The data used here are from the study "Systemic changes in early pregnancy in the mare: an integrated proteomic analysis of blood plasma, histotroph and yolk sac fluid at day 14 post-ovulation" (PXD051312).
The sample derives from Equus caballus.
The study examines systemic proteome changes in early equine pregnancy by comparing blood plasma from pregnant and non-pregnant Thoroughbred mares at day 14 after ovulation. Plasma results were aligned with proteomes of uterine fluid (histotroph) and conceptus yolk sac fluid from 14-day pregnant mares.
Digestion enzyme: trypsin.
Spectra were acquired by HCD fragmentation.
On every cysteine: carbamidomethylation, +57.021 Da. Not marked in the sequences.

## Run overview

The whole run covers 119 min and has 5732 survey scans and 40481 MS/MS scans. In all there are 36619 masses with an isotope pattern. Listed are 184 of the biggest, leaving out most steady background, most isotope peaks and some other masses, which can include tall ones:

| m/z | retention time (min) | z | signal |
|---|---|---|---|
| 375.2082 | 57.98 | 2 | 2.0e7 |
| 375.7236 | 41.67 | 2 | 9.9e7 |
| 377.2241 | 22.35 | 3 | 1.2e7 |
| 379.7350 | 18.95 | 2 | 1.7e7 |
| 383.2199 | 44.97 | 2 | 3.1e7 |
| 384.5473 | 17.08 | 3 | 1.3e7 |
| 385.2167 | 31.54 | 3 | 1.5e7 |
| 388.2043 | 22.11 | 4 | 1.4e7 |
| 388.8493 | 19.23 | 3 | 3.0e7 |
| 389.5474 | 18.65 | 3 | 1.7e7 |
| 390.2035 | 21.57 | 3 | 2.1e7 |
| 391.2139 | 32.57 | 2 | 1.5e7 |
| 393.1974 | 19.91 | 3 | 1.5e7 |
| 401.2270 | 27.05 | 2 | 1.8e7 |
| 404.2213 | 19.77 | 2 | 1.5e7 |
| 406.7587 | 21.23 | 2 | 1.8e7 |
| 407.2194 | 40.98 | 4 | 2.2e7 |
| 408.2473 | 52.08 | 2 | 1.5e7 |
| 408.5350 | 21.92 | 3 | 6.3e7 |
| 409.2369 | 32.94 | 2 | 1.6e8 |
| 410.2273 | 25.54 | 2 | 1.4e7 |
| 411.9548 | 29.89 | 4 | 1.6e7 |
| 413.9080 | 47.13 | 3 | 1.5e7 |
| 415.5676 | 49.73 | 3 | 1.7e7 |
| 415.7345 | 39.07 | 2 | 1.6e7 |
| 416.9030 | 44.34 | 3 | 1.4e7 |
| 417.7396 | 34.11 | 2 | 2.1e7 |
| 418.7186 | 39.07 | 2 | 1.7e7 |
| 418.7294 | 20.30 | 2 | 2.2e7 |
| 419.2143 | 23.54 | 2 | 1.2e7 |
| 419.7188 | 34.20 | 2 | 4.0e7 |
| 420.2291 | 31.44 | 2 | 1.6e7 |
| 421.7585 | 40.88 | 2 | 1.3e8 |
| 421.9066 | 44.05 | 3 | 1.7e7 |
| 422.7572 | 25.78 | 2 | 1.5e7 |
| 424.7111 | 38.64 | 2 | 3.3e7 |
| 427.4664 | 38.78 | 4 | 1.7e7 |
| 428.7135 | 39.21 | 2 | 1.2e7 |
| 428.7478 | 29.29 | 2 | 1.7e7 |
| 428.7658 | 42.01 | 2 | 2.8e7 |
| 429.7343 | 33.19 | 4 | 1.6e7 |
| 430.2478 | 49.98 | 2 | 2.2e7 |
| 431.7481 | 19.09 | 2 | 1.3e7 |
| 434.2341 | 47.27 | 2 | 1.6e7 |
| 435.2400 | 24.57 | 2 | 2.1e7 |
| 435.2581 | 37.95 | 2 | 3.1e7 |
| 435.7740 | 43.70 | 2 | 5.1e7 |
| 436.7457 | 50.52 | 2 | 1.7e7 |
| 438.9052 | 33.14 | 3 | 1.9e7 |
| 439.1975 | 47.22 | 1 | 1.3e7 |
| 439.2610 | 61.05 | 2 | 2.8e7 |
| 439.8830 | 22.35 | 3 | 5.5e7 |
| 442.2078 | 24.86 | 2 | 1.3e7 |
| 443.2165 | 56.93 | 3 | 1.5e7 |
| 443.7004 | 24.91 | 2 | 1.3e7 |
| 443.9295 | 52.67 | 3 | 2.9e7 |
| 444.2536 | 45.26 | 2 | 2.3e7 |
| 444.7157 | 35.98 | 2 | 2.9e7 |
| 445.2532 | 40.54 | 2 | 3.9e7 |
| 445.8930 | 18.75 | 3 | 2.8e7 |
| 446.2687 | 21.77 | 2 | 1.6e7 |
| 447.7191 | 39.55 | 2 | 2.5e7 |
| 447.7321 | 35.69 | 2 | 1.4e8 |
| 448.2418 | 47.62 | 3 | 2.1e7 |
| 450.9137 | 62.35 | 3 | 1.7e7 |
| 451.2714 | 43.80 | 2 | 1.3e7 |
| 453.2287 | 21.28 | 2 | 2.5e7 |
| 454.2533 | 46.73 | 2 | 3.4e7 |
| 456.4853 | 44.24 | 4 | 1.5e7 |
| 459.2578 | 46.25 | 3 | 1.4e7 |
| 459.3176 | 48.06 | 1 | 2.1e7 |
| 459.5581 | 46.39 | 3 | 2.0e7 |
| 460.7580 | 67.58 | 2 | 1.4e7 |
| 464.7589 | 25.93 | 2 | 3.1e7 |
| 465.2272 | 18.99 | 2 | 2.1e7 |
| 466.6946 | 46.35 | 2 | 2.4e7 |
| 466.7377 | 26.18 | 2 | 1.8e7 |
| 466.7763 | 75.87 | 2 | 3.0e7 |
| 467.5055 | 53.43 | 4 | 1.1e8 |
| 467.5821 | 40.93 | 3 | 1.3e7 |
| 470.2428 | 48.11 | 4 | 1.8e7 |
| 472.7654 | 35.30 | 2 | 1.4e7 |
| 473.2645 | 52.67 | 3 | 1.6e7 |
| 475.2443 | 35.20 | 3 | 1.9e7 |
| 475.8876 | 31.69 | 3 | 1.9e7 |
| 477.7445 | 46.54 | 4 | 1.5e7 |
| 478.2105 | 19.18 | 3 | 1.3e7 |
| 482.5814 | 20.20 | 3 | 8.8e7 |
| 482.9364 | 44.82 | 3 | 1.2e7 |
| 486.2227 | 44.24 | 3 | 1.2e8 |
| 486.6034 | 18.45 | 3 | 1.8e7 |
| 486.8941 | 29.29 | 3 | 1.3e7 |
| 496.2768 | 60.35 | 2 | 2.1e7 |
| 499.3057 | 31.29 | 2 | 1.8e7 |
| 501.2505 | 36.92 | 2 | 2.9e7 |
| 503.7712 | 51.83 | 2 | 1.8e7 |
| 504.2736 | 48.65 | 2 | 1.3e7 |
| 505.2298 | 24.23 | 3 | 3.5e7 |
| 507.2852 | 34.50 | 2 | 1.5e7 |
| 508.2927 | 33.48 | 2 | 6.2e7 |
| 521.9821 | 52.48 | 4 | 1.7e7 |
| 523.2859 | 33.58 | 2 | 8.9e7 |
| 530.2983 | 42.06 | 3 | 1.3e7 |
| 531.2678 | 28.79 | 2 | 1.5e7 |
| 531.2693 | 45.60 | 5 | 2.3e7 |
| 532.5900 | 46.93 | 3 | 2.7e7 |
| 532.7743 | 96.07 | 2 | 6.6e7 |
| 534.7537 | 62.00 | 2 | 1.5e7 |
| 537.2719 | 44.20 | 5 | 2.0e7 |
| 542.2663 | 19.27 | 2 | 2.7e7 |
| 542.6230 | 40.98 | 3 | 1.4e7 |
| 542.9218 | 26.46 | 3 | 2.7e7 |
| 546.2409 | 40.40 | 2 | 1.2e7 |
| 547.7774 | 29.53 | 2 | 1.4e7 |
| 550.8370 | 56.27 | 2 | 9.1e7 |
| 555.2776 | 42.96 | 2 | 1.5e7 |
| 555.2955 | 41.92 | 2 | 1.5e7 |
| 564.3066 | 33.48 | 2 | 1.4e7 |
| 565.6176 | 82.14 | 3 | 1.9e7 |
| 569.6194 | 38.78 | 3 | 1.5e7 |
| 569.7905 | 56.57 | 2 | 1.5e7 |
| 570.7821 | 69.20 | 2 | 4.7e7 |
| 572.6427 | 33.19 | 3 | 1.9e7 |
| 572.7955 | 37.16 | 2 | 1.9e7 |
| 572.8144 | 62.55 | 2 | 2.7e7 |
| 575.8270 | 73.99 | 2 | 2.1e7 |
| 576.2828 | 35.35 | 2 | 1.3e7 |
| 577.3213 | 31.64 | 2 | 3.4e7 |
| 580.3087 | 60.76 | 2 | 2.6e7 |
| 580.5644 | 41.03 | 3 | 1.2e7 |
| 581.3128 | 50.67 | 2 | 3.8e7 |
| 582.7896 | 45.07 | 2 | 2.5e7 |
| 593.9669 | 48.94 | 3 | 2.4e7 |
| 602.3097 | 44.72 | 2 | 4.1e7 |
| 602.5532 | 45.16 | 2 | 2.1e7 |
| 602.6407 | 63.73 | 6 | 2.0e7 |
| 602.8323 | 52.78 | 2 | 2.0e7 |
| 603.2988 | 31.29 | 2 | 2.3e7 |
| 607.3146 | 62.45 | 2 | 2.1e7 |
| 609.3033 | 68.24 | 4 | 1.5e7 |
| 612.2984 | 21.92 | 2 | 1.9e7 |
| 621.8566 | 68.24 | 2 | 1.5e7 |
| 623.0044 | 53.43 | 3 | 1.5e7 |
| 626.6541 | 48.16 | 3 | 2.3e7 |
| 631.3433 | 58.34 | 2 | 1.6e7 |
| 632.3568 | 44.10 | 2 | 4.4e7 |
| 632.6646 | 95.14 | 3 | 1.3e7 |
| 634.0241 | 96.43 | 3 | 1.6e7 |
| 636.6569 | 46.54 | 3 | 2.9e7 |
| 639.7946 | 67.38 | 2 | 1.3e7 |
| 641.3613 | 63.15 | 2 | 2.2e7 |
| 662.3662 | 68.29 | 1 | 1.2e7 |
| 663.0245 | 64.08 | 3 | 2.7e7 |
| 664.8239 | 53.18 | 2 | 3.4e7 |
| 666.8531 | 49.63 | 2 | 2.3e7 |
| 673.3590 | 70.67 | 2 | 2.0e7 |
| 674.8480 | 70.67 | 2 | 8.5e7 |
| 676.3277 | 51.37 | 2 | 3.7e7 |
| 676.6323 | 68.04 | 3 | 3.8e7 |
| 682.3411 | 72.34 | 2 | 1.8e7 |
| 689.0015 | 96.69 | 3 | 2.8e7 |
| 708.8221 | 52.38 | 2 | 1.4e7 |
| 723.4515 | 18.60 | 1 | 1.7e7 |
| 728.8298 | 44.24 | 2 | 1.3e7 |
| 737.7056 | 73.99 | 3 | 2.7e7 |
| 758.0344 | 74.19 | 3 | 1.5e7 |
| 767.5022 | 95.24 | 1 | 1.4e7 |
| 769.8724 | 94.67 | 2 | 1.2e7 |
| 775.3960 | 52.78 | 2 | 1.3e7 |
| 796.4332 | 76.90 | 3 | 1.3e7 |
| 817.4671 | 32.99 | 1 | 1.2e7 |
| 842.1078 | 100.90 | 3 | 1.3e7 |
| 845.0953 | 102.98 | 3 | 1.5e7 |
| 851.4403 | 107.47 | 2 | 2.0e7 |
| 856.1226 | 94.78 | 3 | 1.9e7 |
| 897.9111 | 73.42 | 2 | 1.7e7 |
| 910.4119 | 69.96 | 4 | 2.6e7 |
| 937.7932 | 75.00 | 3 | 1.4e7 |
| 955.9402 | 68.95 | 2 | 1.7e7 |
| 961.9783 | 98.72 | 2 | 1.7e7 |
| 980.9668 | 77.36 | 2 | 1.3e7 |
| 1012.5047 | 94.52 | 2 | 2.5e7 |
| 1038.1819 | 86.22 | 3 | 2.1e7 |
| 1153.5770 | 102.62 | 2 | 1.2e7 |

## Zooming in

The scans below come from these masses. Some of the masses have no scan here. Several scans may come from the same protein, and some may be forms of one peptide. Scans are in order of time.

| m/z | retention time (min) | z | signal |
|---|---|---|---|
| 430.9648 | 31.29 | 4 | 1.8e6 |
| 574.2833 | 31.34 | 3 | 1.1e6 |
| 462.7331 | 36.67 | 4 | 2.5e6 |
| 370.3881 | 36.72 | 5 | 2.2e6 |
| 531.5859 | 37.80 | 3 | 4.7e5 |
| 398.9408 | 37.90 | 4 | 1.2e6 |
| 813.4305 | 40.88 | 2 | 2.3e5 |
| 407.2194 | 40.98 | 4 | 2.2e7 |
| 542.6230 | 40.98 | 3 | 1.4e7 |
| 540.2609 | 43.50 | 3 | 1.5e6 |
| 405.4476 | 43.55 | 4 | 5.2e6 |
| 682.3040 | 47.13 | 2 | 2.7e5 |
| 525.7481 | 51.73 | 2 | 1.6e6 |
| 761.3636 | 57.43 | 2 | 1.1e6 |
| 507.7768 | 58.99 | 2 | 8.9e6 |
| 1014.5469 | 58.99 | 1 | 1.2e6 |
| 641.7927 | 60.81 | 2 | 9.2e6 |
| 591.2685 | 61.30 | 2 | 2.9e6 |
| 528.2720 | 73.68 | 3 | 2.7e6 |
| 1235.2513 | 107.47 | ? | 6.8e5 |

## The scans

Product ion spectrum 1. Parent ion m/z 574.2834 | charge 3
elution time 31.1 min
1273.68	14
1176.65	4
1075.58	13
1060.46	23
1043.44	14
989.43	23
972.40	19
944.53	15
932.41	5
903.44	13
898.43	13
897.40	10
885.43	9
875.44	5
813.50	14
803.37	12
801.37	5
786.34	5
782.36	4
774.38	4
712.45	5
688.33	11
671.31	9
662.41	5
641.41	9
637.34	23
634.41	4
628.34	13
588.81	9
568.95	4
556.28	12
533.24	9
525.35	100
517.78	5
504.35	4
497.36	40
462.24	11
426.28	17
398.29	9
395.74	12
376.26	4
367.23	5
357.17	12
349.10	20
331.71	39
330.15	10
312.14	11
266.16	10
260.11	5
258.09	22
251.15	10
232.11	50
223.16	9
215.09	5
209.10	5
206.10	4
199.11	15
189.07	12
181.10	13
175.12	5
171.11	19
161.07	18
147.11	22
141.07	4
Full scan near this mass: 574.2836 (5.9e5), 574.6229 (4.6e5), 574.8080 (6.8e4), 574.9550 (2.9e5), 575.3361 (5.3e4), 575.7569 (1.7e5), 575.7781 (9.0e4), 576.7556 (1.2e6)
Best candidate: GMCVPTMMTAHKTKK
Assignment confidence: 99%
From: Uterocalin (Q28388)
Peak labels:
| m/z | ion |
|---|---|
| 147.11 | y1 |
| 161.07 | a2 |
| 189.07 | b2 |
| 312.14 | PTM-H2O internal |
| 330.15 | PTM internal |
| 349.10 | b3 |
| 376.26 | y3 |
| 504.35 | y4 |
| 588.81 | y10++ |
| 628.34 | y11-H2O++ |
| 637.34 | y11++ |
| 641.41 | y5 |
| 712.45 | y6 |
| 813.50 | y7 |
| 944.53 | y8 |
| 1075.58 | y9 |
| 1273.68 | y11 |

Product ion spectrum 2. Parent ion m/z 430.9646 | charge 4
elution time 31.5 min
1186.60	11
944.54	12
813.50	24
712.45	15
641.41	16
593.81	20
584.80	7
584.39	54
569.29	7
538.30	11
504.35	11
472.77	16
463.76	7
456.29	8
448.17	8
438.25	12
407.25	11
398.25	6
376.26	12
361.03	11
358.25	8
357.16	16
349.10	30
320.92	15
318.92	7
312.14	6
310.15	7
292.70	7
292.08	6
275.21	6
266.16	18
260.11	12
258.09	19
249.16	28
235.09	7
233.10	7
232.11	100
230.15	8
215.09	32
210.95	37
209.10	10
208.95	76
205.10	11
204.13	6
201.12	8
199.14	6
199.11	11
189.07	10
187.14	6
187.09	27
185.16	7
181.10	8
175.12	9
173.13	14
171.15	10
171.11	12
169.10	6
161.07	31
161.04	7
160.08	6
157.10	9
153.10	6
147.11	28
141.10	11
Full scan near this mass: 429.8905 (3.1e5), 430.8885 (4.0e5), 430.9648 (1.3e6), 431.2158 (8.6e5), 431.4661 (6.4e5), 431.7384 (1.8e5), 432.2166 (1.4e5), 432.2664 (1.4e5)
Same neutral mass as scan 1, in a different charge state and at about the same time. Recurring here: scan 1's b3, y1, y3, y4, y5, y6, y7 and y8.
Best candidate: GMCVPTMMTAHKTKK
Assignment confidence: 99%
From: Uterocalin (Q28388)
Peak labels:
| m/z | ion |
|---|---|
| 147.11 | y1 |
| 161.07 | a2 |
| 189.07 | b2 |
| 275.21 | y2 |
| 310.15 | TAH internal |
| 349.10 | b3 |
| 357.16 | CVP internal |
| 358.25 | y3-H2O |
| 376.26 | y3 |
| 398.25 | y7-H2O++ |
| 407.25 | y7++ |
| 438.25 | TAHK internal |
| 448.17 | b4 |
| 463.76 | y8-H2O++ |
| 472.77 | y8++ |
| 504.35 | y4 |
| 538.30 | y9++ |
| 641.41 | y5 |
| 712.45 | y6 |
| 813.50 | y7 |
| 944.54 | y8 |

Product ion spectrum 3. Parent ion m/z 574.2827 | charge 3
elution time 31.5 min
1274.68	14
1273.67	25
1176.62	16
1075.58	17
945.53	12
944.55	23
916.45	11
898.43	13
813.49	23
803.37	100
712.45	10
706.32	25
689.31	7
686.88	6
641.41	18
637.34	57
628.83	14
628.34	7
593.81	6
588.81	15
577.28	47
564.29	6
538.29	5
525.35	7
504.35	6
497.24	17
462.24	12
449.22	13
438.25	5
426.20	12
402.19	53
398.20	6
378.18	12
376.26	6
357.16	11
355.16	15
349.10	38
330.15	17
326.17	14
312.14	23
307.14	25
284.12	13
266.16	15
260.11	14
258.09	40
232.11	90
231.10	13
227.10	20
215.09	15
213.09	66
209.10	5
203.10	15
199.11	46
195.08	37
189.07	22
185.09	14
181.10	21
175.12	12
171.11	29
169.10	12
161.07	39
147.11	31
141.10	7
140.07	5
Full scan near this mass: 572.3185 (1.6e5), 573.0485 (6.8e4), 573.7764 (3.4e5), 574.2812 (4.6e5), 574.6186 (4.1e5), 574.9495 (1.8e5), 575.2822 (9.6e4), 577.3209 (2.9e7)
The same precursor as scan 1 and at about the same time. Shared peaks include that scan's y4, y5, y6, y7, y9, y10++, y11 and y11++.
Best candidate: GMCVPTMMTAHKTKK
Assignment confidence: 99%
From: Uterocalin (Q28388)
Peak labels:
| m/z | ion |
|---|---|
| 147.11 | y1 |
| 161.07 | a2 |
| 189.07 | b2 |
| 312.14 | PTM-H2O internal |
| 330.15 | PTM internal |
| 349.10 | b3 |
| 357.16 | CVP internal |
| 376.26 | y3 |
| 438.25 | TAHK internal |
| 504.35 | y4 |
| 538.29 | y9++ |
| 588.81 | y10++ |
| 628.34 | y11-H2O++ |
| 628.83 | y11-NH3++ |
| 637.34 | y11++ |
| 641.41 | y5 |
| 686.88 | y12++ |
| 712.45 | y6 |
| 813.49 | y7 |
| 1075.58 | y9 |
| 1176.62 | y10 |
| 1273.67 | y11 |

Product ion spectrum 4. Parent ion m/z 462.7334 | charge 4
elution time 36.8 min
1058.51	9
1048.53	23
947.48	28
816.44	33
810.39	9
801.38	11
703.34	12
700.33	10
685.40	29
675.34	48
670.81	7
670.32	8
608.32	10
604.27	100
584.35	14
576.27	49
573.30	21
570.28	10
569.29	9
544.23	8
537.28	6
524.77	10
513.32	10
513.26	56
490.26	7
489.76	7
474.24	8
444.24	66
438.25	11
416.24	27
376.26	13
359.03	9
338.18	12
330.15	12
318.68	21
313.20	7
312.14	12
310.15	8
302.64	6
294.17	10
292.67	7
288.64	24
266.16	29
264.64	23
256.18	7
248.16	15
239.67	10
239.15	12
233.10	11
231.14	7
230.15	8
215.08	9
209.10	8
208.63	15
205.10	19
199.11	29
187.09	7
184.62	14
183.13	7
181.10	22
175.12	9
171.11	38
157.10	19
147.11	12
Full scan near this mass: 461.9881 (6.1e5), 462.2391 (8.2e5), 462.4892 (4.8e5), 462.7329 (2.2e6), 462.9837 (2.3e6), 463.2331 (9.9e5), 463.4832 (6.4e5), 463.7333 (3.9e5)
Best candidate: VRGMCVPTMMTAHKTK
Assignment confidence: 99%
From: Uterocalin (Q28388)
Peak labels:
| m/z | ion |
|---|---|
| 147.11 | y1 |
| 230.15 | y2-H2O |
| 231.14 | y2-NH3 |
| 239.15 | b2-NH3 |
| 248.16 | y2 |
| 256.18 | b2 |
| 302.64 | b5++ |
| 310.15 | TAH internal |
| 312.14 | PTM-H2O internal |
| 313.20 | b3 |
| 330.15 | PTM internal |
| 376.26 | y3 |
| 416.24 | a4 |
| 438.25 | TAHK internal |
| 444.24 | b4 |
| 474.24 | y8++ |
| 513.32 | y4 |
| 524.77 | y9++ |
| 573.30 | y10++ |
| 576.27 | a5 |
| 584.35 | y5 |
| 604.27 | b5 |
| 675.34 | a6 |
| 685.40 | y6 |
| 703.34 | b6 |
| 816.44 | y7 |
| 947.48 | y8 |
| 1048.53 | y9 |

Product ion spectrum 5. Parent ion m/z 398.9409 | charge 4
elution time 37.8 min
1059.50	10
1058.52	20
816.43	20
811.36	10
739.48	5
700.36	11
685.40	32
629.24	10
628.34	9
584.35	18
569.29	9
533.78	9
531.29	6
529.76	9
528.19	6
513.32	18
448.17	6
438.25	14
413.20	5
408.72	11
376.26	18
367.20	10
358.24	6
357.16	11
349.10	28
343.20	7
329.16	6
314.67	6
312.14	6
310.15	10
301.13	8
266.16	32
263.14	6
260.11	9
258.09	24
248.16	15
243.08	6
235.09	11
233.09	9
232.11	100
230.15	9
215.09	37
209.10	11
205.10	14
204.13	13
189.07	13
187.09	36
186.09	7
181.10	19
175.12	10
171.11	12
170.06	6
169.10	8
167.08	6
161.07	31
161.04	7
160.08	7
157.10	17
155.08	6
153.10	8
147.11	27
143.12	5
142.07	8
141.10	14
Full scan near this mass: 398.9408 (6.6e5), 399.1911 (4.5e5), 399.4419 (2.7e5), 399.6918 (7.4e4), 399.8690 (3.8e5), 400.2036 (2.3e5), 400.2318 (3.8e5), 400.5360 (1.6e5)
Against scan 3, this peptide measures about 128.09 Da lighter. The peaks in common include that scan's b2, b3 and y1. Shifted by that mass: that scan's y3 to 248.16 (y2 here), y4 to 376.26 (y3 here), y5 to 513.32 (y4 here), y6 to 584.35 (y5 here), y7 to 685.40 (y6 here).
Best candidate: GMCVPTMMTAHKTK
Assignment confidence: 99%
From: Uterocalin (Q28388)
Peak labels:
| m/z | ion |
|---|---|
| 147.11 | y1 |
| 161.07 | a2 |
| 189.07 | b2 |
| 230.15 | y2-H2O |
| 248.16 | y2 |
| 310.15 | TAH internal |
| 343.20 | y6++ |
| 349.10 | b3 |
| 357.16 | CVP internal |
| 358.24 | y3-H2O |
| 376.26 | y3 |
| 408.72 | y7++ |
| 438.25 | TAHK internal |
| 448.17 | b4 |
| 513.32 | y4 |
| 584.35 | y5 |
| 685.40 | y6 |
| 816.43 | y7 |

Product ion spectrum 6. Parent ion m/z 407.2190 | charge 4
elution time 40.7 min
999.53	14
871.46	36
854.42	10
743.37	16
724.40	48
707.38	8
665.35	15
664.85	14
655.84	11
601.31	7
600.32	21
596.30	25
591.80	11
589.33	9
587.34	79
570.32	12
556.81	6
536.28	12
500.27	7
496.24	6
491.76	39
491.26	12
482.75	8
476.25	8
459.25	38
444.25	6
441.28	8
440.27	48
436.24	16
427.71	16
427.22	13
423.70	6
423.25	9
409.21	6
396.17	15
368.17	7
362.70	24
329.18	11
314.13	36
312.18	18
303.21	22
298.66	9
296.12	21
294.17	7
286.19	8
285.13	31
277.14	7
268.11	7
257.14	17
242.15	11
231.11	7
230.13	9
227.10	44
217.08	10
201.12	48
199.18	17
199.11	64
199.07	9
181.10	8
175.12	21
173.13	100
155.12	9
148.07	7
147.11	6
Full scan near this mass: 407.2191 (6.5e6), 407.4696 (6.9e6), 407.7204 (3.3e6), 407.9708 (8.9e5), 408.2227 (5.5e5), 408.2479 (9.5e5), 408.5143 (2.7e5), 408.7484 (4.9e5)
Best candidate: VTPESLQFHFHRK
Assignment confidence: 99%
From: Uterocalin (Q28388)
Peak labels:
| m/z | ion |
|---|---|
| 147.11 | y1 |
| 173.13 | a2 |
| 181.10 | TP-H2O internal |
| 199.07 | ES-H2O internal |
| 199.11 | TP internal |
| 201.12 | b2 |
| 217.08 | ES internal |
| 227.10 | PE internal |
| 242.15 | LQ internal |
| 257.14 | FH-CO internal |
| 285.13 | FH internal |
| 286.19 | y2-NH3 |
| 294.17 | y4++ |
| 296.12 | PES-H2O internal |
| 303.21 | y2 |
| 314.13 | PES internal |
| 329.18 | SLQ internal |
| 362.70 | y5++ |
| 409.21 | b4-H2O |
| 423.25 | y3-NH3 |
| 427.22 | b4 |
| 436.24 | y6++ |
| 440.27 | y3 |
| 476.25 | SLQF internal |
| 491.76 | y7-NH3++ |
| 496.24 | b5-H2O |
| 500.27 | y7++ |
| 556.81 | y8++ |
| 570.32 | y4-NH3 |
| 587.34 | y4 |
| 600.32 | y9++ |
| 655.84 | y10-H2O++ |
| 664.85 | y10++ |
| 665.35 | y10++ iso1 |
| 724.40 | y5 |
| 871.46 | y6 |
| 999.53 | y7 |

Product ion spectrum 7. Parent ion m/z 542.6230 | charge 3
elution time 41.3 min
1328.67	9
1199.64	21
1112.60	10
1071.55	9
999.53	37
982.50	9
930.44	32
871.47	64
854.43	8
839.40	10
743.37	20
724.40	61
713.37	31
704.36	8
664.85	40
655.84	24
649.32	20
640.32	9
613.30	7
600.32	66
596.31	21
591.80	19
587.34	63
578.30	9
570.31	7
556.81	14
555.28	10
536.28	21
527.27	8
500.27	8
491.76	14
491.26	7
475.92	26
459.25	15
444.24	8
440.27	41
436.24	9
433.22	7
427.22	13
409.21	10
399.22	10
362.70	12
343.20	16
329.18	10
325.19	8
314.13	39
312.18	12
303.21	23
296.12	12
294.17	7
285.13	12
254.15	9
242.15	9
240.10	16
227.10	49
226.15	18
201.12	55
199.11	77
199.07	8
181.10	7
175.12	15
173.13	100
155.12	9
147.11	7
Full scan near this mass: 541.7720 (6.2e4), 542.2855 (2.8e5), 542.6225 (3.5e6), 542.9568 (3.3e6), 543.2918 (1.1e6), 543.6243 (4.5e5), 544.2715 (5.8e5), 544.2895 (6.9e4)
Same neutral mass as scan 6, in a different charge state. The peaks in common include that scan's y5++, y6, y6++, y7, y7++, y8++, y9++ and y10++.
Best candidate: VTPESLQFHFHRK
Assignment confidence: 99%
From: Uterocalin (Q28388)
Peak labels:
| m/z | ion |
|---|---|
| 147.11 | y1 |
| 173.13 | a2 |
| 181.10 | TP-H2O internal |
| 199.11 | TP internal |
| 201.12 | b2 |
| 227.10 | PE internal |
| 242.15 | LQ internal |
| 285.13 | FH internal |
| 294.17 | HR internal |
| 296.12 | PES-H2O internal |
| 303.21 | y2 |
| 314.13 | PES internal |
| 329.18 | SLQ internal |
| 362.70 | y5++ |
| 399.22 | a4 |
| 409.21 | b4-H2O |
| 427.22 | b4 |
| 436.24 | y6++ |
| 440.27 | y3 |
| 475.92 | y11+++ |
| 491.76 | y7-NH3++ |
| 500.27 | y7++ |
| 555.28 | PESLQ internal |
| 556.81 | y8++ |
| 570.31 | y4-NH3 |
| 578.30 | HFHR internal |
| 587.34 | y4 |
| 600.32 | y9++ |
| 655.84 | y10-H2O++ |
| 664.85 | y10++ |
| 704.36 | y11-H2O++ |
| 713.37 | y11++ |
| 724.40 | y5 |
| 854.43 | y6-NH3 |
| 871.47 | y6 |
| 982.50 | y7-NH3 |
| 999.53 | y7 |
| 1112.60 | y8 |
| 1199.64 | y9 |

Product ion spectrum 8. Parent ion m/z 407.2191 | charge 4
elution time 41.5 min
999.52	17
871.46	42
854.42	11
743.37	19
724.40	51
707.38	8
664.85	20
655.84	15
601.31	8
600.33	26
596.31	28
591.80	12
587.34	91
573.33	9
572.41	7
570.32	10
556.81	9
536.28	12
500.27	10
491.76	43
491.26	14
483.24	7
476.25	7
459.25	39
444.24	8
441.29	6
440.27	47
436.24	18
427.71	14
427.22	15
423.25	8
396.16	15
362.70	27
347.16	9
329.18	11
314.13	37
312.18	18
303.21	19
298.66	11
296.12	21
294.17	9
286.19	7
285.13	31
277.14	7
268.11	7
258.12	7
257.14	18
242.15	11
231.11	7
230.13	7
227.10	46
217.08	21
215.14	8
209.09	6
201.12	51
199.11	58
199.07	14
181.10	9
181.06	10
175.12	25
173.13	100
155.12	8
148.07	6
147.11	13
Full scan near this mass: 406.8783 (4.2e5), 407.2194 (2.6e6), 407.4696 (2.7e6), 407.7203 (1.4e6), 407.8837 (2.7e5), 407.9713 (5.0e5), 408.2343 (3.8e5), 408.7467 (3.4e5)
The same neutral mass as scan 7, in a different charge state and at about the same time. Recurring here: that scan's y5++, y6, y6++, y7, y7++, y8++, y9++ and y10++.
Best candidate: VTPESLQFHFHRK
Assignment confidence: 99%
From: Uterocalin (Q28388)
Peak labels:
| m/z | ion |
|---|---|
| 147.11 | y1 |
| 173.13 | a2 |
| 181.10 | TP-H2O internal |
| 199.07 | ES-H2O internal |
| 199.11 | TP internal |
| 201.12 | b2 |
| 209.09 | PE-H2O internal |
| 217.08 | ES internal |
| 227.10 | PE internal |
| 242.15 | LQ internal |
| 257.14 | FH-CO internal |
| 285.13 | FH internal |
| 286.19 | y2-NH3 |
| 294.17 | y4++ |
| 296.12 | PES-H2O internal |
| 303.21 | y2 |
| 314.13 | PES internal |
| 329.18 | SLQ internal |
| 362.70 | y5++ |
| 423.25 | y3-NH3 |
| 427.22 | b4 |
| 436.24 | y6++ |
| 440.27 | y3 |
| 476.25 | SLQF internal |
| 491.76 | y7-NH3++ |
| 500.27 | y7++ |
| 556.81 | y8++ |
| 570.32 | y4-NH3 |
| 587.34 | y4 |
| 600.33 | y9++ |
| 655.84 | y10-H2O++ |
| 664.85 | y10++ |
| 724.40 | y5 |
| 871.46 | y6 |
| 999.52 | y7 |

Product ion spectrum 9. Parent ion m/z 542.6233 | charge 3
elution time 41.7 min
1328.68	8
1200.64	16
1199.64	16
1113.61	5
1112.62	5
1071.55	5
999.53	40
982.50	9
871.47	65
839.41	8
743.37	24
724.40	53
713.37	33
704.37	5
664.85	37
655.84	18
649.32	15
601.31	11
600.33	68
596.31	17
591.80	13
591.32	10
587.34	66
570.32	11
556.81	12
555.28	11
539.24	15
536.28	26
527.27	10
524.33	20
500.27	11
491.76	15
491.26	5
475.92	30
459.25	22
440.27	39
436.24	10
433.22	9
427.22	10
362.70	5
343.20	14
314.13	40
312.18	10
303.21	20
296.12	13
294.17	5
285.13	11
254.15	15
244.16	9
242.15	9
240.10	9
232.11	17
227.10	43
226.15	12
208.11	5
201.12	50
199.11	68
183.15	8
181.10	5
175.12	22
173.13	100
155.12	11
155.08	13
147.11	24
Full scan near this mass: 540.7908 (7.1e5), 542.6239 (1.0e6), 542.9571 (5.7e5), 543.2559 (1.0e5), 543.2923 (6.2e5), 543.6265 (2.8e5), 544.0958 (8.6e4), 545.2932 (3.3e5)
The same neutral mass as scan 8, at another charge and at about the same time. The peaks in common include that scan's y5++, y6, y6++, y7, y7++, y8++, y9++ and y10++.
Best candidate: VTPESLQFHFHRK
Assignment confidence: 99%
From: Uterocalin (Q28388)
Peak labels:
| m/z | ion |
|---|---|
| 147.11 | y1 |
| 173.13 | a2 |
| 181.10 | TP-H2O internal |
| 199.11 | TP internal |
| 201.12 | b2 |
| 227.10 | PE internal |
| 242.15 | LQ internal |
| 285.13 | FH internal |
| 294.17 | y4++ |
| 296.12 | PES-H2O internal |
| 303.21 | y2 |
| 314.13 | PES internal |
| 362.70 | y5++ |
| 427.22 | b4 |
| 436.24 | y6++ |
| 440.27 | y3 |
| 475.92 | y11+++ |
| 491.76 | y7-NH3++ |
| 500.27 | y7++ |
| 555.28 | PESLQ internal |
| 556.81 | y8++ |
| 570.32 | y4-NH3 |
| 587.34 | y4 |
| 591.32 | y9-H2O++ |
| 600.33 | y9++ |
| 655.84 | y10-H2O++ |
| 664.85 | y10++ |
| 704.37 | y11-H2O++ |
| 713.37 | y11++ |
| 724.40 | y5 |
| 871.47 | y6 |
| 982.50 | y7-NH3 |
| 999.53 | y7 |
| 1112.62 | y8 |
| 1199.64 | y9 |
| 1200.64 | y9 iso1 |
| 1328.68 | y10 |

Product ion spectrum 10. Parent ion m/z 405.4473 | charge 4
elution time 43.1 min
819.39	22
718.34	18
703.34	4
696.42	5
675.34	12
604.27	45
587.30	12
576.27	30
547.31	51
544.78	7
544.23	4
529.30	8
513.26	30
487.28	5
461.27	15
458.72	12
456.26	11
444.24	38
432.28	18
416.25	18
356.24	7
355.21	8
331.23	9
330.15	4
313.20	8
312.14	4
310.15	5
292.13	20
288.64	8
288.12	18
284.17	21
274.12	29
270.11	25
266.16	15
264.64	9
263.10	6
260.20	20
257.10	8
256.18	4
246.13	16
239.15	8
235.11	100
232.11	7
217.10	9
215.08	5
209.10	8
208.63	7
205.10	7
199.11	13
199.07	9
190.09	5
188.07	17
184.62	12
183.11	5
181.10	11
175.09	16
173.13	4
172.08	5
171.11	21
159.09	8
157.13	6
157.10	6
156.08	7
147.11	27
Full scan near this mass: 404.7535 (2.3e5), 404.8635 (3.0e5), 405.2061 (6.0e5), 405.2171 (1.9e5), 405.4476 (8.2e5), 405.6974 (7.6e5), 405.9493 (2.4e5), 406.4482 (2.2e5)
Relative to scan 4, this peptide measures about 229.14 Da lighter. Shared peaks include scan 4's b2, b3, b4, b5, b6 and y1. Shifted by that mass: scan 4's y4 to 284.17 (y2 here), y5 to 355.21 (y3 here), y6 to 456.26 (y4 here), y7 to 587.30 (y5 here), y8 to 718.34 (y6 here).
Best candidate: VRGMCVPTMMTAHK
Assignment confidence: 99%
From: Uterocalin (Q28388)
Peak labels:
| m/z | ion |
|---|---|
| 147.11 | y1 |
| 239.15 | b2-NH3 |
| 256.18 | b2 |
| 266.16 | y2-H2O |
| 284.17 | y2 |
| 310.15 | TAH internal |
| 312.14 | PTM-H2O internal |
| 313.20 | b3 |
| 330.15 | PTM internal |
| 355.21 | y3 |
| 416.25 | a4 |
| 444.24 | b4 |
| 456.26 | y4 |
| 458.72 | y8++ |
| 576.27 | a5 |
| 587.30 | y5 |
| 604.27 | b5 |
| 675.34 | a6 |
| 703.34 | b6 |
| 718.34 | y6 |
| 819.39 | y7 |

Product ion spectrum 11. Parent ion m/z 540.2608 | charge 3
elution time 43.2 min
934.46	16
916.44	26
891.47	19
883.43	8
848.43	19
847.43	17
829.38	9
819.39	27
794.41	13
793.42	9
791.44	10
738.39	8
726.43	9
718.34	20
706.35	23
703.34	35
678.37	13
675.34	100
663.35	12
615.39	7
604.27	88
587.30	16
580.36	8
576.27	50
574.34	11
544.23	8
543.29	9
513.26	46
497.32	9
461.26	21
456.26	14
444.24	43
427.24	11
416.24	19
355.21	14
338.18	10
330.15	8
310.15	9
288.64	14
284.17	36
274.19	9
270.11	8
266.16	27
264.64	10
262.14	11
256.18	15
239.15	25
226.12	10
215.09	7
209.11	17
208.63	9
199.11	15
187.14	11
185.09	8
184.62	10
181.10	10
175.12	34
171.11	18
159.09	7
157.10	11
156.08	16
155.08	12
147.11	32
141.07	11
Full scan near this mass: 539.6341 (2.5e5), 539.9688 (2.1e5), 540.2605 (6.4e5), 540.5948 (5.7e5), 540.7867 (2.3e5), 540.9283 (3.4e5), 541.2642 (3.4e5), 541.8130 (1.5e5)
The same neutral mass as scan 10, in a different charge state and at about the same time. Shared peaks include scan 10's b6, y1, y2, y3, y4, y5, y6 and y7.
Best candidate: VRGMCVPTMMTAHK
Assignment confidence: 99%
From: Uterocalin (Q28388)
Peak labels:
| m/z | ion |
|---|---|
| 147.11 | y1 |
| 239.15 | b2-NH3 |
| 256.18 | b2 |
| 266.16 | y2-H2O |
| 284.17 | y2 |
| 310.15 | TAH internal |
| 330.15 | PTM internal |
| 338.18 | y3-NH3 |
| 355.21 | y3 |
| 416.24 | a4 |
| 444.24 | b4 |
| 456.26 | y4 |
| 576.27 | a5 |
| 587.30 | y5 |
| 604.27 | b5 |
| 675.34 | a6 |
| 703.34 | b6 |
| 718.34 | y6 |
| 819.39 | y7 |
| 883.43 | b8-H2O |
| 916.44 | y8 |

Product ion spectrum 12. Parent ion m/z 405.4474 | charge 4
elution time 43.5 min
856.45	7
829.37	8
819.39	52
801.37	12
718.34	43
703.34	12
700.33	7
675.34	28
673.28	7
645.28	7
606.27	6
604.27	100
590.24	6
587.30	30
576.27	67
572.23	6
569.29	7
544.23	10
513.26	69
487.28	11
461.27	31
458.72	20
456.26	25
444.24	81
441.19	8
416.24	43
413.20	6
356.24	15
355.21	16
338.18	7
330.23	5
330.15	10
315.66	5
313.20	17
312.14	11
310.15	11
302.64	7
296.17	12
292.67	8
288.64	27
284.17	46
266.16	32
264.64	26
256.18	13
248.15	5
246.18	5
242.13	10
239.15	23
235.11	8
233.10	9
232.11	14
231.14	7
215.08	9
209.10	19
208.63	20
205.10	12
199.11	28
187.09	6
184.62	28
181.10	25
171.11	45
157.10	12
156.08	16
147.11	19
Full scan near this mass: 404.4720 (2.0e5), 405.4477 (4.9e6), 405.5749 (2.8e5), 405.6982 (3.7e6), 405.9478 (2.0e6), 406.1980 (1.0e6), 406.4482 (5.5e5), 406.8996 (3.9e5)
Same neutral mass as scan 11, at another charge and at about the same time. The peaks in common include scan 11's b6, y1, y2, y3, y4, y5, y6 and y7.
Best candidate: VRGMCVPTMMTAHK
Assignment confidence: 99%
From: Uterocalin (Q28388)
Peak labels:
| m/z | ion |
|---|---|
| 147.11 | y1 |
| 171.11 | PT-CO internal |
| 181.10 | PT-H2O internal |
| 199.11 | PT internal |
| 205.10 | TM-CO internal |
| 209.10 | AH internal |
| 215.08 | TM-H2O internal |
| 233.10 | TM internal |
| 239.15 | b2-NH3 |
| 256.18 | b2 |
| 266.16 | y2-H2O |
| 284.17 | y2 |
| 296.17 | b3-NH3 |
| 302.64 | b5++ |
| 310.15 | TAH internal |
| 312.14 | PTM-H2O internal |
| 313.20 | b3 |
| 330.15 | PTM internal |
| 355.21 | y3 |
| 416.24 | a4 |
| 441.19 | MTAH internal |
| 444.24 | b4 |
| 456.26 | y4 |
| 458.72 | y8++ |
| 569.29 | y5-H2O |
| 576.27 | a5 |
| 587.30 | y5 |
| 604.27 | b5 |
| 645.28 | y11-NH3++ |
| 675.34 | a6 |
| 700.33 | y6-H2O |
| 703.34 | b6 |
| 718.34 | y6 |
| 801.37 | y7-H2O |
| 819.39 | y7 |

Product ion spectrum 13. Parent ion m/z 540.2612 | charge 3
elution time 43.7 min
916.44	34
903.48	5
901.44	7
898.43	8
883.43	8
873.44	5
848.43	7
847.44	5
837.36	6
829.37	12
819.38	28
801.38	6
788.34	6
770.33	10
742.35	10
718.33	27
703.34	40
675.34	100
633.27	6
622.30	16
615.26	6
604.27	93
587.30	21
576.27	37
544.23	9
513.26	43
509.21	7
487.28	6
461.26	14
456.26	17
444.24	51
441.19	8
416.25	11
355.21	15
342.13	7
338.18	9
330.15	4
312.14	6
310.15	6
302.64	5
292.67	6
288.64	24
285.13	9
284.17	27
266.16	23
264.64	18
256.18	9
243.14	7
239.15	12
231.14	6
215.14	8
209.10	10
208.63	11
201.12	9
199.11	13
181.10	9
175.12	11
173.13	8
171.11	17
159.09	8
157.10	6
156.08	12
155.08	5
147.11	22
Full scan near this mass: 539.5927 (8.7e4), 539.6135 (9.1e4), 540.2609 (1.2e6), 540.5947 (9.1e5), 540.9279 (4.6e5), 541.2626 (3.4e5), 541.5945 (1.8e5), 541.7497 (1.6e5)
The same precursor as scan 11 and at about the same time. Shared peaks include scan 11's b6, y1, y2, y3, y4, y6, y7 and y8.
Best candidate: VRGMCVPTMMTAHK
Assignment confidence: 99%
From: Uterocalin (Q28388)
Peak labels:
| m/z | ion |
|---|---|
| 147.11 | y1 |
| 171.11 | PT-CO internal |
| 181.10 | PT-H2O internal |
| 199.11 | PT internal |
| 209.10 | AH internal |
| 239.15 | b2-NH3 |
| 256.18 | b2 |
| 266.16 | y2-H2O |
| 284.17 | y2 |
| 302.64 | b5++ |
| 310.15 | TAH internal |
| 312.14 | PTM-H2O internal |
| 330.15 | PTM internal |
| 355.21 | y3 |
| 416.25 | a4 |
| 441.19 | MTAH internal |
| 444.24 | b4 |
| 456.26 | y4 |
| 576.27 | a5 |
| 604.27 | b5 |
| 633.27 | PTMMTA internal |
| 675.34 | a6 |
| 703.34 | b6 |
| 718.33 | y6 |
| 801.38 | y7-H2O |
| 819.38 | y7 |
| 873.44 | a8 |
| 883.43 | b8-H2O |
| 898.43 | y8-H2O |
| 901.44 | b8 |
| 916.44 | y8 |

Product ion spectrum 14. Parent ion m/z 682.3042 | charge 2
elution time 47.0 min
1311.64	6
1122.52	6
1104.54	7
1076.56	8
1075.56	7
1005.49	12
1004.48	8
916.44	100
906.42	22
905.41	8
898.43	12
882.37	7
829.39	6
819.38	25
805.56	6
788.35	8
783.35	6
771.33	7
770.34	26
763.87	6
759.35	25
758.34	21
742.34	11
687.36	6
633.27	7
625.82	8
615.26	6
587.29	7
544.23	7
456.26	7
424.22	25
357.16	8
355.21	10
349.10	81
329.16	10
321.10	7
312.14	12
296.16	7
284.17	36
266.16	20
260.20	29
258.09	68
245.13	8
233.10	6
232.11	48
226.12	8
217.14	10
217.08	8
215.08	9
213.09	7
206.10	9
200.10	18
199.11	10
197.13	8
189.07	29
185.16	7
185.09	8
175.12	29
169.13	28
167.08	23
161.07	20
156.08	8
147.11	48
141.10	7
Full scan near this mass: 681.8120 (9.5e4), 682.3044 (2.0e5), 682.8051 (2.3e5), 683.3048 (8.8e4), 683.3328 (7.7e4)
Relative to scan 5, the neutral mass is about 229.14 Da lighter. Recurring here: that scan's b2, b3 and y1. Shifted by that mass: that scan's y4 to 284.17 (y2 here), y5 to 355.21 (y3 here), y6 to 456.26 (y4 here).
Best candidate: GMCVPTMMTAHK
Assignment confidence: 99%
From: Uterocalin (Q28388)
Peak labels:
| m/z | ion |
|---|---|
| 147.11 | y1 |
| 161.07 | a2 |
| 189.07 | b2 |
| 266.16 | y2-H2O |
| 284.17 | y2 |
| 321.10 | a3 |
| 349.10 | b3 |
| 355.21 | y3 |
| 357.16 | CVP internal |
| 456.26 | y4 |
| 633.27 | PTMMTA internal |
| 819.38 | y7 |
| 898.43 | y8-H2O |
| 916.44 | y8 |

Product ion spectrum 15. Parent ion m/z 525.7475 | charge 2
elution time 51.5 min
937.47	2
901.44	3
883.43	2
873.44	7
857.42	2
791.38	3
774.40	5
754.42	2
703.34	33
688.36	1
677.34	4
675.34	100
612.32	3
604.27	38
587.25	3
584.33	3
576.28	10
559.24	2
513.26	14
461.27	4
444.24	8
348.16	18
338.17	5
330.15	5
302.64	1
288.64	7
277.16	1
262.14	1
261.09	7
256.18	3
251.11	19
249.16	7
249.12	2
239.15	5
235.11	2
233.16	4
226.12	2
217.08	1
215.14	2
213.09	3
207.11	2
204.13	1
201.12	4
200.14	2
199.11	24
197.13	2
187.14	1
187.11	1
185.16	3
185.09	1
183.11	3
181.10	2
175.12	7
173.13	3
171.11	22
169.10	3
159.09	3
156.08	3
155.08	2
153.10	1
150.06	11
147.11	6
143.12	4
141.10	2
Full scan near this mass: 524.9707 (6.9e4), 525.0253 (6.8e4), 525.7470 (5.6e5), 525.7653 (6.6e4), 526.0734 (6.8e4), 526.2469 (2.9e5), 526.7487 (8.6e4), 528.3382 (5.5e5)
Compared with scan 10, the neutral mass is about 568.28 Da lighter. Recurring here: scan 10's b2, b4, b5 and b6. Moved by the same mass: that scan's y6 to 150.06 (y1 here), y7 to 251.11 (y2 here).
Best candidate: VRGMCVPTM
Assignment confidence: 99%
From: Uterocalin (Q28388)
Peak labels:
| m/z | ion |
|---|---|
| 150.06 | y1 |
| 239.15 | b2-NH3 |
| 251.11 | y2 |
| 256.18 | b2 |
| 302.64 | b5++ |
| 330.15 | y3-H2O |
| 348.16 | y3 |
| 444.24 | b4 |
| 576.28 | a5 |
| 587.25 | b5-NH3 |
| 604.27 | b5 |
| 675.34 | a6 |
| 703.34 | b6 |
| 873.44 | a8 |
| 883.43 | b8-H2O |
| 901.44 | b8 |

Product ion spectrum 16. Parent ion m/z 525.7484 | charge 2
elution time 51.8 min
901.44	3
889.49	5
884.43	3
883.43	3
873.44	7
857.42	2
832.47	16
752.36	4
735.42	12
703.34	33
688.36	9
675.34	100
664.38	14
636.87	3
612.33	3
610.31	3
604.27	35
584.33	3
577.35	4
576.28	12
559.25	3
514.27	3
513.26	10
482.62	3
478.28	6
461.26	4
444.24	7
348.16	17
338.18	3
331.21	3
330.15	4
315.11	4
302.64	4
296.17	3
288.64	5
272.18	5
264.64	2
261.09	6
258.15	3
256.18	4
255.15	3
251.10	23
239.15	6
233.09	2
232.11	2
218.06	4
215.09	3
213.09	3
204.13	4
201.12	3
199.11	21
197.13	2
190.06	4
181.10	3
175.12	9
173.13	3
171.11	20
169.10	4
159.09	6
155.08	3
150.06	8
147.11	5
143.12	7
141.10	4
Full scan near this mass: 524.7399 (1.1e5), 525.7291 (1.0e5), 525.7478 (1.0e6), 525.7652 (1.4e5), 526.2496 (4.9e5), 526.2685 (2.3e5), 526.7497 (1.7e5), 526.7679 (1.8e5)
Same precursor as scan 15 and at about the same time. Shared peaks include that scan's b4, b5, b5++, b6, b8, y1, y2 and y3.
Best candidate: VRGMCVPTM
Assignment confidence: 99%
From: Uterocalin (Q28388)
Peak labels:
| m/z | ion |
|---|---|
| 150.06 | y1 |
| 233.09 | y2-H2O |
| 239.15 | b2-NH3 |
| 251.10 | y2 |
| 256.18 | b2 |
| 296.17 | b3-NH3 |
| 302.64 | b5++ |
| 330.15 | y3-H2O |
| 348.16 | y3 |
| 444.24 | b4 |
| 576.28 | a5 |
| 604.27 | b5 |
| 675.34 | a6 |
| 703.34 | b6 |
| 873.44 | a8 |
| 883.43 | b8-H2O |
| 884.43 | b8-H2O iso1 |
| 901.44 | b8 |

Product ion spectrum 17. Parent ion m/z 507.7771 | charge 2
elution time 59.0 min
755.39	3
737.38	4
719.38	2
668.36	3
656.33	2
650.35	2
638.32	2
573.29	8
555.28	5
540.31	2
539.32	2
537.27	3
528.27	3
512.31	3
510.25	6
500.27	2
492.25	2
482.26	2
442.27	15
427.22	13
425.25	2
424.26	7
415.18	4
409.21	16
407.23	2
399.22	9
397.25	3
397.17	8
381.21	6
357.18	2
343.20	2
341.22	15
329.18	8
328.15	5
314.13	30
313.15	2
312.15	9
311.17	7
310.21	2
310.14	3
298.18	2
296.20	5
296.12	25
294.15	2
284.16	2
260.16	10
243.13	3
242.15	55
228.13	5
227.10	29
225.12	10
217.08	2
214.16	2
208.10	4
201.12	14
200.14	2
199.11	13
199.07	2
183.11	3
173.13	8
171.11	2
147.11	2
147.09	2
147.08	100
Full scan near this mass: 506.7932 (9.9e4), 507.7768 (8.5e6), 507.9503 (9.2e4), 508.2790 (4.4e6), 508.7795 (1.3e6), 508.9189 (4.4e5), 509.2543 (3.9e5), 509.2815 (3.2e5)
Best candidate: IQVTPESLQ
Assignment confidence: 99%
From: Uterocalin (Q28388)
Peak labels:
| m/z | ion |
|---|---|
| 147.08 | y1 |
| 171.11 | TP-CO internal |
| 173.13 | VT-CO internal |
| 183.11 | VT-H2O internal |
| 199.07 | ES-H2O internal |
| 199.11 | TP internal |
| 200.14 | QV-CO internal |
| 201.12 | VT internal |
| 214.16 | a2 |
| 217.08 | ES internal |
| 225.12 | b2-NH3 |
| 227.10 | PE internal |
| 228.13 | QV internal |
| 242.15 | b2 |
| 243.13 | y2-NH3 |
| 260.16 | y2 |
| 296.12 | PES-H2O internal |
| 298.18 | VTP internal |
| 310.14 | TPE-H2O internal |
| 314.13 | PES internal |
| 328.15 | TPE internal |
| 329.18 | y3-H2O |
| 341.22 | b3 |
| 415.18 | TPES internal |
| 424.26 | b4-H2O |
| 427.22 | VTPE internal |
| 442.27 | b4 |
| 539.32 | b5 |
| 555.28 | y5-H2O |
| 573.29 | y5 |
| 650.35 | b6-H2O |
| 656.33 | y6-H2O |
| 668.36 | b6 |
| 737.38 | b7-H2O |
| 755.39 | b7 |

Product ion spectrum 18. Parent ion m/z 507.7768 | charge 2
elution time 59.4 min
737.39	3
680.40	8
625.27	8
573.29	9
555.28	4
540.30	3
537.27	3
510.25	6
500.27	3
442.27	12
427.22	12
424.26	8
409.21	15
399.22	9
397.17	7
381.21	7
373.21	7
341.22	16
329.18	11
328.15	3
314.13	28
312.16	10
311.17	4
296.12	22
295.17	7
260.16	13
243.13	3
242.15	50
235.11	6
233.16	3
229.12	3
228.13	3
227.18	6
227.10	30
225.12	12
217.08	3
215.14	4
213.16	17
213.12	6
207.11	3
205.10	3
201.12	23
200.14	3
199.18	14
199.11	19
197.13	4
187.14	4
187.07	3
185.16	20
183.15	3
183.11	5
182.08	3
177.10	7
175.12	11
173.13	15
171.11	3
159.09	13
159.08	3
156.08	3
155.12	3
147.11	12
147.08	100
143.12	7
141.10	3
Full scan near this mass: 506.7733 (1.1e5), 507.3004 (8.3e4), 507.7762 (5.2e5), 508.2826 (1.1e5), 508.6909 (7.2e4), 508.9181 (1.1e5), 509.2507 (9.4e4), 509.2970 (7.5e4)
Same precursor as scan 17 and at about the same time. The peaks in common include scan 17's b2, b3, b4, y1, y2 and y5.
Best candidate: IQVTPESLQ
Assignment confidence: 98%
From: Uterocalin (Q28388)
Peak labels:
| m/z | ion |
|---|---|
| 147.08 | y1 |
| 225.12 | b2-NH3 |
| 242.15 | b2 |
| 243.13 | y2-NH3 |
| 260.16 | y2 |
| 296.12 | PES-H2O internal |
| 314.13 | PES internal |
| 328.15 | TPE internal |
| 329.18 | y3-H2O |
| 341.22 | b3 |
| 424.26 | b4-H2O |
| 427.22 | VTPE internal |
| 442.27 | b4 |
| 555.28 | y5-H2O |
| 573.29 | y5 |
| 737.39 | b7-H2O |

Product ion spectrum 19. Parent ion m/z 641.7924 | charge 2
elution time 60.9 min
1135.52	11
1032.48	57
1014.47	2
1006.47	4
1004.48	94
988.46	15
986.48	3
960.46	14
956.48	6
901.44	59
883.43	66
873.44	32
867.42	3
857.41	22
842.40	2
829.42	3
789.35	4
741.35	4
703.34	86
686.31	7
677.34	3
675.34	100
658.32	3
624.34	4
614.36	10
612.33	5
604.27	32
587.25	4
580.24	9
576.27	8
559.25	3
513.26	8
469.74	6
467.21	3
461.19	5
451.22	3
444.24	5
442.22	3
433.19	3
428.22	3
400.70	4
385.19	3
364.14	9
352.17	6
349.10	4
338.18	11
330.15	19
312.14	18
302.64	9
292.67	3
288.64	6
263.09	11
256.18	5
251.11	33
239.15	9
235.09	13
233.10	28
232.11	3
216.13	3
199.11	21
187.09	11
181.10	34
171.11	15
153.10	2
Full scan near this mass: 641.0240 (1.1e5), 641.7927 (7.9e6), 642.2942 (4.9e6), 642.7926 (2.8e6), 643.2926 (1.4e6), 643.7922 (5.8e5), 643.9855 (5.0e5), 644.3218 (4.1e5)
Compared with scan 16, this peptide measures about 232.09 Da heavier. Shared peaks include that scan's b2, b4, b5, b5++, b6 and b8. Shifted by that mass: that scan's y3 to 580.24 (y5 here).
Best candidate: VRGMCVPTMMT
Assignment confidence: 99%
From: Uterocalin (Q28388)
Peak labels:
| m/z | ion |
|---|---|
| 171.11 | PT-CO internal |
| 181.10 | PT-H2O internal |
| 199.11 | PT internal |
| 233.10 | y2-H2O |
| 235.09 | MM-CO internal |
| 239.15 | b2-NH3 |
| 251.11 | y2 |
| 256.18 | b2 |
| 263.09 | MM internal |
| 302.64 | b5++ |
| 312.14 | PTM-H2O internal |
| 330.15 | PTM internal |
| 349.10 | GMC internal |
| 352.17 | b6++ |
| 364.14 | y3-H2O |
| 400.70 | b7++ |
| 442.22 | b8-H2O++ |
| 444.24 | b4 |
| 451.22 | b8++ |
| 461.19 | PTMM internal |
| 576.27 | a5 |
| 580.24 | y5 |
| 587.25 | b5-NH3 |
| 604.27 | b5 |
| 675.34 | a6 |
| 686.31 | b6-NH3 |
| 703.34 | b6 |
| 873.44 | a8 |
| 883.43 | b8-H2O |
| 901.44 | b8 |
| 1004.48 | a9 |
| 1014.47 | b9-H2O |
| 1032.48 | b9 |

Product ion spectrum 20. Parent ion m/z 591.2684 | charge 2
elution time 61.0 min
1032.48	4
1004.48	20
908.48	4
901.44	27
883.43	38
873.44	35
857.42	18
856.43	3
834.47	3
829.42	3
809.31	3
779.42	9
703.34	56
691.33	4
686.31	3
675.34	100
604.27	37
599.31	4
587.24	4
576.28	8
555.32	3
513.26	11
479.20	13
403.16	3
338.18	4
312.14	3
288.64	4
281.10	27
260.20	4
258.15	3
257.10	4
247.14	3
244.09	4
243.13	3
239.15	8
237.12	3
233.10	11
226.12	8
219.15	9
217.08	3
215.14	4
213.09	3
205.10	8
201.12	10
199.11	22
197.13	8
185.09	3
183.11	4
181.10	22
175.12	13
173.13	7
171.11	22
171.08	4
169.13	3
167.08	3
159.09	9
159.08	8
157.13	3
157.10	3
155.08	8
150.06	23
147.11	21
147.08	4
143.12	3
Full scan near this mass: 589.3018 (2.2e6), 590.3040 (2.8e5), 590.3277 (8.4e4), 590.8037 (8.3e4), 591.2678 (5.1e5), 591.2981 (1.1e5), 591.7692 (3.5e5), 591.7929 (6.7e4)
Against scan 19, this peptide measures about 101.05 Da lighter. Recurring here: scan 19's b5, b6, b8 and b9. Moved by the same mass: that scan's y2 to 150.06 (y1 here), y5 to 479.20 (y4 here).
Best candidate: VRGMCVPTMM
Assignment confidence: 70%
From: Uterocalin (Q28388), if the peptide is right
Peak labels:
| m/z | ion |
|---|---|
| 150.06 | y1 |
| 239.15 | b2-NH3 |
| 281.10 | y2 |
| 479.20 | y4 |
| 576.28 | a5 |
| 587.24 | b5-NH3 |
| 604.27 | b5 |
| 675.34 | a6 |
| 686.31 | b6-NH3 |
| 703.34 | b6 |
| 873.44 | a8 |
| 883.43 | b8-H2O |
| 901.44 | b8 |
| 1004.48 | a9 |
| 1032.48 | b9 |

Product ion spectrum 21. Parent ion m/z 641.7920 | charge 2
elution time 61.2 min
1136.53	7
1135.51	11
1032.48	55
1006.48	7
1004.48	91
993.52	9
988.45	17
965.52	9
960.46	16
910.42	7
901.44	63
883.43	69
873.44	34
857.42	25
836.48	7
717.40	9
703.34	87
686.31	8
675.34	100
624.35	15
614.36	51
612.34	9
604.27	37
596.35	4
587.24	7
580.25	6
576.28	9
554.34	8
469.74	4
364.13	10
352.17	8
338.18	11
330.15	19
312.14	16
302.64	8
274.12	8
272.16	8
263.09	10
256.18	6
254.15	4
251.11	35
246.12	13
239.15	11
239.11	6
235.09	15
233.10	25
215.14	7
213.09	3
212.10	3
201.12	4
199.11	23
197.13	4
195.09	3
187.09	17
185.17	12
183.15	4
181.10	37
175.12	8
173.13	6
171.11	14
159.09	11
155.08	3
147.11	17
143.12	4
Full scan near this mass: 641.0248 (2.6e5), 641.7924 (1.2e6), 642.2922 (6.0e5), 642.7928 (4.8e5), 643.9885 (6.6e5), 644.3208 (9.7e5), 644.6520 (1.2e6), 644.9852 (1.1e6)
The same precursor as scan 19 and at about the same time. Shared peaks include that scan's b5, b5++, b6, b6++, b8, b9, y2 and y5.
Best candidate: VRGMCVPTMMT
Assignment confidence: 99%
From: Uterocalin (Q28388)
Peak labels:
| m/z | ion |
|---|---|
| 233.10 | y2-H2O |
| 239.15 | b2-NH3 |
| 251.11 | y2 |
| 256.18 | b2 |
| 302.64 | b5++ |
| 312.14 | PTM-H2O internal |
| 330.15 | PTM internal |
| 352.17 | b6++ |
| 364.13 | y3-H2O |
| 576.28 | a5 |
| 580.25 | y5 |
| 587.24 | b5-NH3 |
| 604.27 | b5 |
| 675.34 | a6 |
| 686.31 | b6-NH3 |
| 703.34 | b6 |
| 873.44 | a8 |
| 883.43 | b8-H2O |
| 901.44 | b8 |
| 1004.48 | a9 |
| 1032.48 | b9 |

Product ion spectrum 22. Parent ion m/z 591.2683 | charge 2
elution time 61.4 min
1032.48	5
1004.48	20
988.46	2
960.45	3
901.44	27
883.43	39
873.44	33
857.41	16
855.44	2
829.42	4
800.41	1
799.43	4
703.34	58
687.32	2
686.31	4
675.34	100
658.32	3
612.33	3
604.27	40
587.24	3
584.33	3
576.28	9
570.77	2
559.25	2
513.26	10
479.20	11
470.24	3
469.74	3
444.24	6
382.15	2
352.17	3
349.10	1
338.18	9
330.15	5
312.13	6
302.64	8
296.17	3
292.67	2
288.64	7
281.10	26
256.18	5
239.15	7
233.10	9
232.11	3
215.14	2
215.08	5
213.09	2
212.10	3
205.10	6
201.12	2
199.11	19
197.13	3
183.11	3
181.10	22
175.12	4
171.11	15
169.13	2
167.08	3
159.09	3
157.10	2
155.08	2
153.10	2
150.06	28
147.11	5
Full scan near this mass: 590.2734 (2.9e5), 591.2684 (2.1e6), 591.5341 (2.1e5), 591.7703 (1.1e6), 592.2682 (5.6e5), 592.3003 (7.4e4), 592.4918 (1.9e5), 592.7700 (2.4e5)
Relative to scan 21, this peptide measures about 101.05 Da lighter. Shared peaks include scan 21's b2, b5, b5++, b6, b6++, b8 and b9. Shifted by that mass: scan 21's y2 to 150.06 (y1 here), y5 to 479.20 (y4 here).
Best candidate: VRGMCVPTMM
Assignment confidence: 99%
From: Uterocalin (Q28388)
Peak labels:
| m/z | ion |
|---|---|
| 150.06 | y1 |
| 169.13 | VP-CO internal |
| 171.11 | PT-CO internal |
| 181.10 | PT-H2O internal |
| 197.13 | VP internal |
| 199.11 | PT internal |
| 205.10 | TM-CO internal |
| 215.08 | TM-H2O internal |
| 233.10 | TM internal |
| 239.15 | b2-NH3 |
| 256.18 | b2 |
| 281.10 | y2 |
| 296.17 | b3-NH3 |
| 302.64 | b5++ |
| 330.15 | PTM internal |
| 349.10 | GMC internal |
| 352.17 | b6++ |
| 382.15 | y3 |
| 444.24 | b4 |
| 479.20 | y4 |
| 576.28 | a5 |
| 587.24 | b5-NH3 |
| 604.27 | b5 |
| 675.34 | a6 |
| 686.31 | b6-NH3 |
| 703.34 | b6 |
| 873.44 | a8 |
| 883.43 | b8-H2O |
| 901.44 | b8 |
| 1004.48 | a9 |
| 1032.48 | b9 |

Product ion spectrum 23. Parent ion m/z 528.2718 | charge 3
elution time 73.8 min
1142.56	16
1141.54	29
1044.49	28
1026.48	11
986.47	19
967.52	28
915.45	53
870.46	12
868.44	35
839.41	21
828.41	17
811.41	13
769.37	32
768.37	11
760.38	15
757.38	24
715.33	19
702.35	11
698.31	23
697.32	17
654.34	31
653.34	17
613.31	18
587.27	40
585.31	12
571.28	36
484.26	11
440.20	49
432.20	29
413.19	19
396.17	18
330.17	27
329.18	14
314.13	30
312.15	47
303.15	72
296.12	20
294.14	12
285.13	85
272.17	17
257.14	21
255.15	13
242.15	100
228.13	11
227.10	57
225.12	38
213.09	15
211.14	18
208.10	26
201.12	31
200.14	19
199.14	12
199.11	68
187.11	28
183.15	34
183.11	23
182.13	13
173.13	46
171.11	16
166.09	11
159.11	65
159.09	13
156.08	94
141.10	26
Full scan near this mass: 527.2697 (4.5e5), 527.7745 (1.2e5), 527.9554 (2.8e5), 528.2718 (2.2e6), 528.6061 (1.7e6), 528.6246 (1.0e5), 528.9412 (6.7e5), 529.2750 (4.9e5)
Compared with scan 17, this peptide measures about 568.25 Da heavier. The peaks in common include scan 17's b2. Shifted by that mass: scan 17's y1 to 715.33 (y5 here), y2 to 828.41 (y6 here), y5 to 1141.54 (y9 here).
Best candidate: IQVTPESLQFHFH
Assignment confidence: 99%
From: Uterocalin (Q28388)
Peak labels:
| m/z | ion |
|---|---|
| 156.08 | y1 |
| 225.12 | b2-NH3 |
| 242.15 | b2 |
| 285.13 | y2-H2O |
| 294.14 | y4++ |
| 296.12 | PES-H2O internal |
| 303.15 | y2 |
| 312.15 | ESL-H2O internal |
| 314.13 | PES internal |
| 329.18 | QVT internal |
| 330.17 | ESL internal |
| 413.19 | QFH internal |
| 432.20 | FHF internal |
| 440.20 | y3 |
| 571.28 | y9++ |
| 587.27 | y4 |
| 698.31 | y5-NH3 |
| 702.35 | PESLQF internal |
| 715.33 | y5 |
| 828.41 | y6 |
| 915.45 | y7 |
| 1026.48 | y8-H2O |
| 1044.49 | y8 |
| 1141.54 | y9 |

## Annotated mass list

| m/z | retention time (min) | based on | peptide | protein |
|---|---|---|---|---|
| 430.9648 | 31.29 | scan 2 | GMCVPTMMTAHKTKK | Uterocalin (Q28388) |
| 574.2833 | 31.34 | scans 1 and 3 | GMCVPTMMTAHKTKK | Uterocalin (Q28388) |
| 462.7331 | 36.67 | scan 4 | VRGMCVPTMMTAHKTK | Uterocalin (Q28388) |
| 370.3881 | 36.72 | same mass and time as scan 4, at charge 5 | VRGMCVPTMMTAHKTK | Uterocalin (Q28388) |
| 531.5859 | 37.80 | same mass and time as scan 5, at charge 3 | GMCVPTMMTAHKTK | Uterocalin (Q28388) |
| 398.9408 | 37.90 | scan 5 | GMCVPTMMTAHKTK | Uterocalin (Q28388) |
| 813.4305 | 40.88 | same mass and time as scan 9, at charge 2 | VTPESLQFHFHRK | Uterocalin (Q28388) |
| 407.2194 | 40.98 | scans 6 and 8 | VTPESLQFHFHRK | Uterocalin (Q28388) |
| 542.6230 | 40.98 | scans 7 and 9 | VTPESLQFHFHRK | Uterocalin (Q28388) |
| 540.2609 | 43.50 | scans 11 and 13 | VRGMCVPTMMTAHK | Uterocalin (Q28388) |
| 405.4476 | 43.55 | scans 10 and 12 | VRGMCVPTMMTAHK | Uterocalin (Q28388) |
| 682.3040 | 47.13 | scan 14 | GMCVPTMMTAHK | Uterocalin (Q28388) |
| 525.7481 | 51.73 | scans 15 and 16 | VRGMCVPTM | Uterocalin (Q28388) |
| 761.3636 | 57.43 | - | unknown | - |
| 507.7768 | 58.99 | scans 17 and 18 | IQVTPESLQ | Uterocalin (Q28388) |
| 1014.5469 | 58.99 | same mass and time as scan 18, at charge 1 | IQVTPESLQ | Uterocalin (Q28388) |
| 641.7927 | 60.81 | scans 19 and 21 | VRGMCVPTMMT | Uterocalin (Q28388) |
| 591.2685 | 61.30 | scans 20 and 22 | VRGMCVPTMM | Uterocalin (Q28388) |
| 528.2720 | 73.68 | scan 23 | IQVTPESLQFHFH | Uterocalin (Q28388) |
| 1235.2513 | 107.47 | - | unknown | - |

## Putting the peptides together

- Scans 1, 2, 3, 4, 5, 6, 7, 8, 9, 10, 11, 12, 13, 14, 15, 16, 17, 18, 19, 21, 22 and 23: 11 peptides of Uterocalin (Q28388). These scans cover residues 63-94 of its 180 residues. Scan 20 may belong here too.